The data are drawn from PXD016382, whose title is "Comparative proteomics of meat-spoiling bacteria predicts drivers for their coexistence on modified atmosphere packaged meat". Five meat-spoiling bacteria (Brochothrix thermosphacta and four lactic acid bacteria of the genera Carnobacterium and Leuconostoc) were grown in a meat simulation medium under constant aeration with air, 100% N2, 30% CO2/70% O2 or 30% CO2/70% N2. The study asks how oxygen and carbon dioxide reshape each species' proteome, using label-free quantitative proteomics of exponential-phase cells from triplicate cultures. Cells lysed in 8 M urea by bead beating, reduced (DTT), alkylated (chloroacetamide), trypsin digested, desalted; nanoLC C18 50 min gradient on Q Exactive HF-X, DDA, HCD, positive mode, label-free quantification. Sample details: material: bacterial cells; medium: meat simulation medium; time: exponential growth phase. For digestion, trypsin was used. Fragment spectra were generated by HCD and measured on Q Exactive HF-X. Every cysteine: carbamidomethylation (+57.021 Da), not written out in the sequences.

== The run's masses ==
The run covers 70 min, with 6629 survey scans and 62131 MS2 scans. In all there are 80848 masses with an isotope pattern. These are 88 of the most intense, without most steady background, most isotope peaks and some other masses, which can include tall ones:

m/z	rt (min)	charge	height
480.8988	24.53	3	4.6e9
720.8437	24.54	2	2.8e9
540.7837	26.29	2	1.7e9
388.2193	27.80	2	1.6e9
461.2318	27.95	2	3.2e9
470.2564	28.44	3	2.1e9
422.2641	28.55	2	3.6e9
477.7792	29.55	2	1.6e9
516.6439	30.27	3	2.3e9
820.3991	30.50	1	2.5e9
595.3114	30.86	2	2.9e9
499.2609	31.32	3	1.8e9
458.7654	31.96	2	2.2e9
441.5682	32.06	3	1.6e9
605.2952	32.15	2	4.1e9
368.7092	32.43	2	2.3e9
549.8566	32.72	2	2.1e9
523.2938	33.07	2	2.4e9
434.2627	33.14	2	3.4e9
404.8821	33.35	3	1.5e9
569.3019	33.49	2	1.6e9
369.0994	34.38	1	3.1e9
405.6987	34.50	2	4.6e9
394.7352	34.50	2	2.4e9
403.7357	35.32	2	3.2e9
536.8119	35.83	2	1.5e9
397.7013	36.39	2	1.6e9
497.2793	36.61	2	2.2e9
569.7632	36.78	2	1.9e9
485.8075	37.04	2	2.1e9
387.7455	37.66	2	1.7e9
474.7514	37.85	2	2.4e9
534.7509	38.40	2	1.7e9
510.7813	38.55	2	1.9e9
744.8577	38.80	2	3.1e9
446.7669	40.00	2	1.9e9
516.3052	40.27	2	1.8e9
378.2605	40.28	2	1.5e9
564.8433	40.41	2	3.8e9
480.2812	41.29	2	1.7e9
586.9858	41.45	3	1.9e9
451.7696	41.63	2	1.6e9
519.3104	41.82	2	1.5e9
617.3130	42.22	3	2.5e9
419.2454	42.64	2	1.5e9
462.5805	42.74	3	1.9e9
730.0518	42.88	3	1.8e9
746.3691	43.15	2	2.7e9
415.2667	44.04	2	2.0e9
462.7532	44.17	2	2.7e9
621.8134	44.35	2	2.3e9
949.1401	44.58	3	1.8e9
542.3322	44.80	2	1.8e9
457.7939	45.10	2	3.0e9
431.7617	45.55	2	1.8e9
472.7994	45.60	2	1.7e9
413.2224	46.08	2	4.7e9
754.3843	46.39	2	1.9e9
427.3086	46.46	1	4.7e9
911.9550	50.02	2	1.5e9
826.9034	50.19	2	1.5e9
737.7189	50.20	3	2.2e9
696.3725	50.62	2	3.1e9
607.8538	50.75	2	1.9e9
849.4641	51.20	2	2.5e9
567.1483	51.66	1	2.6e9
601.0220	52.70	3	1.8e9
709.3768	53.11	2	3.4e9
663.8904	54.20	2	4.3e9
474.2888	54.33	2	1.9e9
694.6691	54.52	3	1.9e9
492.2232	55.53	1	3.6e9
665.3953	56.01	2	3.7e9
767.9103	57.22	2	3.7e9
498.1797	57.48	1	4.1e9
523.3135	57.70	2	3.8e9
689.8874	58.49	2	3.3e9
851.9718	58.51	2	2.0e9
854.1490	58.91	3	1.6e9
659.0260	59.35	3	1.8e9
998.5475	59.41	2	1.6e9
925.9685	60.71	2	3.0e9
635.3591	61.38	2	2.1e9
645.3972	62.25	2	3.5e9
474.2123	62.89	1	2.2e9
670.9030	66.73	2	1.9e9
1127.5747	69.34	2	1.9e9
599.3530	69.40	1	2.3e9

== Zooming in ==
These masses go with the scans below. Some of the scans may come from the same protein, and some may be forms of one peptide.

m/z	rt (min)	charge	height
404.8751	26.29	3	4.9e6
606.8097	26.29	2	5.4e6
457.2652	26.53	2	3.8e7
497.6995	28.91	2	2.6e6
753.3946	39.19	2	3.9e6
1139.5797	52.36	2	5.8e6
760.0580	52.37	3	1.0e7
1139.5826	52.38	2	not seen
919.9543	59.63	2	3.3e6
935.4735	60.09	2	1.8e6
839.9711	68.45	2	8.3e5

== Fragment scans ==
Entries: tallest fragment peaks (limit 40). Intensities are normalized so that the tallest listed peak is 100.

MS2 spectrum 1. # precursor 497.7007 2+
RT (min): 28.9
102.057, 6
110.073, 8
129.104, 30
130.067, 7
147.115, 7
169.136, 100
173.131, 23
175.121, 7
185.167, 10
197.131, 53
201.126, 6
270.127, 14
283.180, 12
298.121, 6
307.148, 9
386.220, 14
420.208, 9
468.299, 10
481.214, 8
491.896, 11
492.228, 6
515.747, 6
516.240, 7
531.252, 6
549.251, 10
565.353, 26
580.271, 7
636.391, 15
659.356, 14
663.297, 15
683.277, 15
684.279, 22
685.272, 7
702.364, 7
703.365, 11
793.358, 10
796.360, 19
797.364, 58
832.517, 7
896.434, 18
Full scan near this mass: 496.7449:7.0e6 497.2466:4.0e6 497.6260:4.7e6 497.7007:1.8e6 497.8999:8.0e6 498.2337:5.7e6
Marked peaks: 110.073 = H immonium | 147.115 = y1
Best match: HMSMDMDK
P(correct): 60%
Protein: Glutamate decarboxylase (RAK27_01765, A0AAW9K1S3), if the peptide is right

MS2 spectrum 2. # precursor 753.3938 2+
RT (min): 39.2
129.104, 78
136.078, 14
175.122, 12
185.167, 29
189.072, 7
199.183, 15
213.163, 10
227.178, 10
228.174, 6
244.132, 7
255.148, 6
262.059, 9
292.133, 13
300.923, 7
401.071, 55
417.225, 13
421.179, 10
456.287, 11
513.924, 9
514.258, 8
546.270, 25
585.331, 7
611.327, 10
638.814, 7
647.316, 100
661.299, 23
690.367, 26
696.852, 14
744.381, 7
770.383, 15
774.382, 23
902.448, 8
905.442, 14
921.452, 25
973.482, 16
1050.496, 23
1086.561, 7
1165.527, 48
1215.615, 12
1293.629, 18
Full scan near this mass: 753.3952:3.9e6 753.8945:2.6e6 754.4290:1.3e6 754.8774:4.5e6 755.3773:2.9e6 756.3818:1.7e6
Marked peaks: 647.316 = y11^2 | 1165.527 = y10 | 185.167 = a2 | 921.452 = y8 | 546.270 = y5 | 661.299 = y6 | 1050.496 = y9 | 774.382 = y7 | 1293.629 = y11 | 696.852 = y12^2 | 417.225 = y4 | 175.122 = y1 | 456.287 = b4 | 213.163 = b2 | 744.381 = p-H2O^2 | 244.132 = KD internal | 585.331 = b5 | 228.174 = VK internal
Best match: LVKDEFLDEGNAR
P(correct): 99%
Protein: Glutamate decarboxylase (RAK27_01765, A0AAW9K1S3)

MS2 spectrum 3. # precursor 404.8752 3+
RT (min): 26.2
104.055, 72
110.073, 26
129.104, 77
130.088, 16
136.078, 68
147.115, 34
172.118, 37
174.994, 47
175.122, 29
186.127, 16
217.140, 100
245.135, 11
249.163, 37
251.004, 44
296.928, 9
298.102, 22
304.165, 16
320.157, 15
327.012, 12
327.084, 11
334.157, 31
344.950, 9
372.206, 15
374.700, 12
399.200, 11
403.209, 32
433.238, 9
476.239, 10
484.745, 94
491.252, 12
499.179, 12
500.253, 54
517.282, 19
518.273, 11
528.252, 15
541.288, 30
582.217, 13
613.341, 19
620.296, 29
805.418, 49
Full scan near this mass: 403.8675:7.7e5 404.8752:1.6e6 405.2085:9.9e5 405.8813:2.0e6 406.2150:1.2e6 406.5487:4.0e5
Marked peaks: 217.140 = a2 | 484.745 = y8^2 | 129.104 = y1-H2O | 104.055 = M immonium | 136.078 = Y immonium | 805.418 = y7 | 147.115 = y1 | 403.209 = y7^2 | 541.288 = y9^2 | 620.296 = y5 | 130.088 = y1-NH3 | 186.127 = GK internal | 491.252 = y4 | 374.700 = y6^2 | 399.200 = p-NH3^3 | 245.135 = b2
Best match: MLYGKEDQTK
P(correct): 99%
Protein: Glutamate decarboxylase (RAK27_01765, A0AAW9K1S3)

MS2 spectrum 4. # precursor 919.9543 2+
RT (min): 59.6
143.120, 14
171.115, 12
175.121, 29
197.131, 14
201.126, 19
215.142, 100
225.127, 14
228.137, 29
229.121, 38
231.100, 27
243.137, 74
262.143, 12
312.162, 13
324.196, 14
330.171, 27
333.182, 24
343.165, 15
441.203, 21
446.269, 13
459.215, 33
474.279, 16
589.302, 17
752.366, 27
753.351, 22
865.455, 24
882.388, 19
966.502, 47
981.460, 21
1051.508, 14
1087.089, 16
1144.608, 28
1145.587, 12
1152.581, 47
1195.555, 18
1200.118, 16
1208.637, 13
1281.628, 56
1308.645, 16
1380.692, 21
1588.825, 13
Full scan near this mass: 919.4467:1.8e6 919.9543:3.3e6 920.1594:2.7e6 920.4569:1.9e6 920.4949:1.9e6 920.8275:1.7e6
Marked peaks: 215.142 = TL internal | 1281.628 = y10 | 1152.581 = y9 | 966.502 = y8 | 229.121 = b2 | 459.215 = b4 | 175.121 = y1 | 231.100 = ET internal | 330.171 = b3 | 752.366 = y6 | 865.455 = y7 | 441.203 = b4-H2O | 1380.692 = y11 | 201.126 = a2 | 589.302 = y5 | 474.279 = y4 | 197.131 = TL-H2O internal | 312.162 = b3-H2O
Best match: VETEVEWTLYDLADR
P(correct): 99%
Protein: Glutamate decarboxylase (RAK27_01765, A0AAW9K1S3)

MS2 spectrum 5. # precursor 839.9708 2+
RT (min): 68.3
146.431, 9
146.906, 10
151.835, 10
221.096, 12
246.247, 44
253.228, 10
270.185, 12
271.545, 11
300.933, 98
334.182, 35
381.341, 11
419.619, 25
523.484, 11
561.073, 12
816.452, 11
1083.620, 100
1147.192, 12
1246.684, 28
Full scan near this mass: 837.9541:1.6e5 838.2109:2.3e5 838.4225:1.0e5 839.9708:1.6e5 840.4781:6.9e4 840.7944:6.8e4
Marked peaks: 1083.620 = y9 | 334.182 = b3 | 1246.684 = y10 | 270.185 = GLV internal | 221.096 = b2 | 816.452 = y6
Best match: YGLVYPGIGWVLWR
P(correct): 90%
Protein: Glutamate decarboxylase (RAK27_01765, A0AAW9K1S3)

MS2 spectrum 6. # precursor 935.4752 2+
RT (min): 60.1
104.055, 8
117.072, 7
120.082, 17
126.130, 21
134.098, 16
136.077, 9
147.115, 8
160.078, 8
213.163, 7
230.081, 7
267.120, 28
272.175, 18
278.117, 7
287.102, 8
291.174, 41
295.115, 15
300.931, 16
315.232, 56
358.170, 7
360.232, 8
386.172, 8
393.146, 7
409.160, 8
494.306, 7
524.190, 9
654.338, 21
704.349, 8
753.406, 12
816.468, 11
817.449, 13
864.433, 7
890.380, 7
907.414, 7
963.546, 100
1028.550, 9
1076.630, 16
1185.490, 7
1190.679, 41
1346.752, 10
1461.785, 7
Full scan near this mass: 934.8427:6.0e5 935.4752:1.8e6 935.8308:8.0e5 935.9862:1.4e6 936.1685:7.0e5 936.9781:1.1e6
Marked peaks: 963.546 = y8 | 1190.679 = y10 | 267.120 = a2 | 654.338 = y5 | 1076.630 = y9 | 295.115 = b2 | 753.406 = y6 | 524.190 = b4 | 136.077 = Y immonium | 104.055 = M immonium | 409.160 = b3 | 704.349 = PIVCYA internal | 147.115 = y1 | 386.172 = NDGV internal | 287.102 = NDG internal | 393.146 = YND internal | 907.414 = b8 | 230.081 = ND internal | 213.163 = IV internal | 1461.785 = y13 | 494.306 = y4 | 278.117 = YN internal | 890.380 = b8-NH3
Best match: MYNDGVNLPIVCYALK
P(correct): 99%
Protein: Glutamate decarboxylase (RAK27_01765, A0AAW9K1S3)

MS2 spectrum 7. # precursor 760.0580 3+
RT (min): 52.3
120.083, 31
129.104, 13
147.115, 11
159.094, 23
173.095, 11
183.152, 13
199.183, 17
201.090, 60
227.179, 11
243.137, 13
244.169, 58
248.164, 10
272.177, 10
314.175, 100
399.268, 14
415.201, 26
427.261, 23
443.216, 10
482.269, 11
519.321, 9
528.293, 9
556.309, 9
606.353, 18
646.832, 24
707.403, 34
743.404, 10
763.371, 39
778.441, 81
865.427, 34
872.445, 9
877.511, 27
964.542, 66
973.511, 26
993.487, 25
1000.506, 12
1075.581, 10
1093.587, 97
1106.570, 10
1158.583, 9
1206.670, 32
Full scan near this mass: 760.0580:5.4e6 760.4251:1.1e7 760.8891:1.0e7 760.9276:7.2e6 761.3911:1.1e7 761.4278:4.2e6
Marked peaks: 244.169 = y2 | 763.371 = b6 | 120.083 = F immonium | 973.511 = b8 | 129.104 = y1-H2O | 1000.506 = y9 | 147.115 = y1 | 743.404 = y6 | 1158.583 = y11 | 872.445 = y7
Best match: KNDYLEPIFGTGAEEQEIPK
P(correct): 90%
Protein: Glutamate decarboxylase (RAK27_01765, A0AAW9K1S3)
Looks chimeric with: AELIESVATSTGLTK [z=2] - 201.090 = b2 | 248.164 = y2 | 314.175 = b3 | 427.261 = b4 | 519.321 = y5 | 556.309 = b5 | 606.353 = y6 | 707.403 = y7 | 778.441 = y8 | 877.511 = y9 | 964.542 = y10 | 1093.587 = y11 | 1206.670 = y12

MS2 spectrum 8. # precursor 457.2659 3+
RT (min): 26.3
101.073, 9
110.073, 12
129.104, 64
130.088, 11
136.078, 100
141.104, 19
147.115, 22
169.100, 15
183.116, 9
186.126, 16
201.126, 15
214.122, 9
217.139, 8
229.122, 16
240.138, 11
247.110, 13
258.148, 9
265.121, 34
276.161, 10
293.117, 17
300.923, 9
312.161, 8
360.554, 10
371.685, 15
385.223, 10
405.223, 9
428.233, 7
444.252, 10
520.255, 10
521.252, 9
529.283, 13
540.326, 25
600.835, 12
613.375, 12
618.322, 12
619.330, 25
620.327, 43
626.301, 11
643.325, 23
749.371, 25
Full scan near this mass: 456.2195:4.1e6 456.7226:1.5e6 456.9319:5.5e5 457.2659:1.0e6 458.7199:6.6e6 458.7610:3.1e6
Marked peaks: 129.104 = y1-H2O | 643.325 = y6 | 147.115 = y1 | 529.283 = y5 | 110.073 = H immonium | 613.375 = b6 | 626.301 = y6-NH3 | 130.088 = y1-NH3 | 428.233 = y4
Best match: LKNVASINTSGHK as its M+1 isotope
P(correct): 90%
Protein: Glutamate decarboxylase (RAK27_01765, A0AAW9K1S3)

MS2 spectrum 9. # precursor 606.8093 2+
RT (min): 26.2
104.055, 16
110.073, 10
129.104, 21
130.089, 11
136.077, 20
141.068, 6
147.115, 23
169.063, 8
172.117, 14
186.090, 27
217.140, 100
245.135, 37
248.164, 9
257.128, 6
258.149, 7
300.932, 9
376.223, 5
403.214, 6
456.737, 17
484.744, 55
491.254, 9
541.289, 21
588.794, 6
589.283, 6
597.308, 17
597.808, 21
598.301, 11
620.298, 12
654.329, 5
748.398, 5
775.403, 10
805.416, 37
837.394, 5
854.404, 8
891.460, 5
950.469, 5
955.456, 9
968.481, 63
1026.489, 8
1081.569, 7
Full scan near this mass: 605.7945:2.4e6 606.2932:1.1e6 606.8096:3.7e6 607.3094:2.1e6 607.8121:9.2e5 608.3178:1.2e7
Same neutral mass as scan 3, in a different charge state and at about the same time. Shared peaks include that scan's b2, y1, y4, y5, y7, y7^2, y8^2 and y9^2.
Marked peaks: 217.140 = a2 | 968.481 = y8 | 484.744 = y8^2 | 805.416 = y7 | 245.135 = b2 | 147.115 = y1 | 597.808 = p-H2O^2 | 129.104 = y1-H2O | 541.289 = y9^2 | 136.077 = Y immonium | 104.055 = M immonium | 620.298 = y5 | 130.089 = y1-NH3 | 598.301 = p-NH3^2 | 491.254 = y4 | 248.164 = y2 | 1081.569 = y9 | 258.149 = KE internal | 403.214 = y7^2 | 837.394 = b7 | 376.223 = y3 | 748.398 = y6 | 950.469 = y8-H2O
Best match: MLYGKEDQTK
P(correct): 99%
Protein: Glutamate decarboxylase (RAK27_01765, A0AAW9K1S3)

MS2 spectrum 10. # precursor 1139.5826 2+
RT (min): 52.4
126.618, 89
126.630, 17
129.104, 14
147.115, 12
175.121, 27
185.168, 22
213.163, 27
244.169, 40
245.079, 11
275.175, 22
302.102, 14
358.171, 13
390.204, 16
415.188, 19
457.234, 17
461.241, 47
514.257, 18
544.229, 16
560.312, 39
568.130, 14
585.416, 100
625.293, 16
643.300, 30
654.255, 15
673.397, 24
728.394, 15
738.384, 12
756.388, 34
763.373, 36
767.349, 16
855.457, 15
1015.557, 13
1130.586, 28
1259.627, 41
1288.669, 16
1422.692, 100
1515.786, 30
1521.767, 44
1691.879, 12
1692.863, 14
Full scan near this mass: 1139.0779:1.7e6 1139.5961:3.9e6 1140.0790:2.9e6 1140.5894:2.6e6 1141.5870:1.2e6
Marked peaks: 1422.692 = y13 | 461.241 = y5 | 1521.767 = y14 | 1259.627 = y12 | 560.312 = y6 | 756.388 = b7 | 643.300 = b6 | 1130.586 = y11 | 213.163 = b2 | 673.397 = y7 | 275.175 = y3 | 185.168 = a2 | 415.188 = DEGL internal | 457.234 = b4 | 390.204 = y4 | 625.293 = b6-H2O | 855.457 = b8 | 728.394 = a7 | 302.102 = DEG internal | 129.104 = y1-H2O | 1015.557 = y10 | 147.115 = y1 | 1691.879 = y16 | 738.384 = b7-H2O | 245.079 = ED internal
Best match: VLEDEGLVYEDNEVIVADGAK as its M+1 isotope
P(correct): 90%
Protein: Aminotransferase (RAK27_17660, A0AAW9K716)

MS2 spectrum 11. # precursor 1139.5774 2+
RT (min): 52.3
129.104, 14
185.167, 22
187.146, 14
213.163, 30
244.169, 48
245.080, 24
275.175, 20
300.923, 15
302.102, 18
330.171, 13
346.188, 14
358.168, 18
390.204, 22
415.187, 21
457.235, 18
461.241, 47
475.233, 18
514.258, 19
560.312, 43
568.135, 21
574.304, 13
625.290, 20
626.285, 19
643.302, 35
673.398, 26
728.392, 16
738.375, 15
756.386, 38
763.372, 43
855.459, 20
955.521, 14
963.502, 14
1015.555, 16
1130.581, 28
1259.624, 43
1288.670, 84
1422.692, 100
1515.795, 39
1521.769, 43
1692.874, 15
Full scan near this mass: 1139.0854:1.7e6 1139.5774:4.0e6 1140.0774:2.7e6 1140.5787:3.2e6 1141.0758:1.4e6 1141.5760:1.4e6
Marked peaks: 1422.692 = y13 | 461.241 = y5 | 1259.624 = y12 | 1521.769 = y14 | 560.312 = y6 | 756.386 = b7 | 643.302 = b6 | 213.163 = b2 | 1130.581 = y11 | 673.398 = y7 | 245.080 = ED internal | 390.204 = y4 | 185.167 = a2 | 415.187 = DEGL internal | 625.290 = b6-H2O | 275.175 = y3 | 855.459 = b8 | 457.235 = b4 | 302.102 = DEG internal | 358.168 = LED internal | 1015.555 = y10 | 728.392 = a7 | 738.375 = b7-H2O | 129.104 = y1-H2O
Best match: VLEDEGLVYEDNEVIVADGAK as its M+1 isotope
P(correct): 90%
Protein: Aminotransferase (RAK27_17660, A0AAW9K716)

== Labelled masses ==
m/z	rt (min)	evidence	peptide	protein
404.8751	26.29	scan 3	MLYGKEDQTK	Glutamate decarboxylase (A0AAW9K1S3)
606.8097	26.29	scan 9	MLYGKEDQTK	Glutamate decarboxylase (A0AAW9K1S3)
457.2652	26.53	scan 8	LKNVASINTSGHK as its M+1 isotope	Glutamate decarboxylase (A0AAW9K1S3)
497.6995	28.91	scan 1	HMSMDMDK (uncertain)	Glutamate decarboxylase (A0AAW9K1S3), if the peptide is right
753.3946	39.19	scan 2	LVKDEFLDEGNAR	Glutamate decarboxylase (A0AAW9K1S3)
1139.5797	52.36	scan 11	VLEDEGLVYEDNEVIVADGAK as its M+1 isotope	Aminotransferase (A0AAW9K716)
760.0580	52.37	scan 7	KNDYLEPIFGTGAEEQEIPK	Glutamate decarboxylase (A0AAW9K1S3)
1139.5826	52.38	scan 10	VLEDEGLVYEDNEVIVADGAK as its M+1 isotope	Aminotransferase (A0AAW9K716)
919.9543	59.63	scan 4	VETEVEWTLYDLADR	Glutamate decarboxylase (A0AAW9K1S3)
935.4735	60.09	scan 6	MYNDGVNLPIVCYALK	Glutamate decarboxylase (A0AAW9K1S3)
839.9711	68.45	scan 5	YGLVYPGIGWVLWR	Glutamate decarboxylase (A0AAW9K1S3)

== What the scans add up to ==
- Scans 2, 3, 4, 5, 6, 7, 8 and 9: 7 peptides of Glutamate decarboxylase (RAK27_01765, A0AAW9K1S3). These scans cover residues 1-30, 46-58, 266-292 and 367-397 of its 467 residues. Scan 1 may belong here too.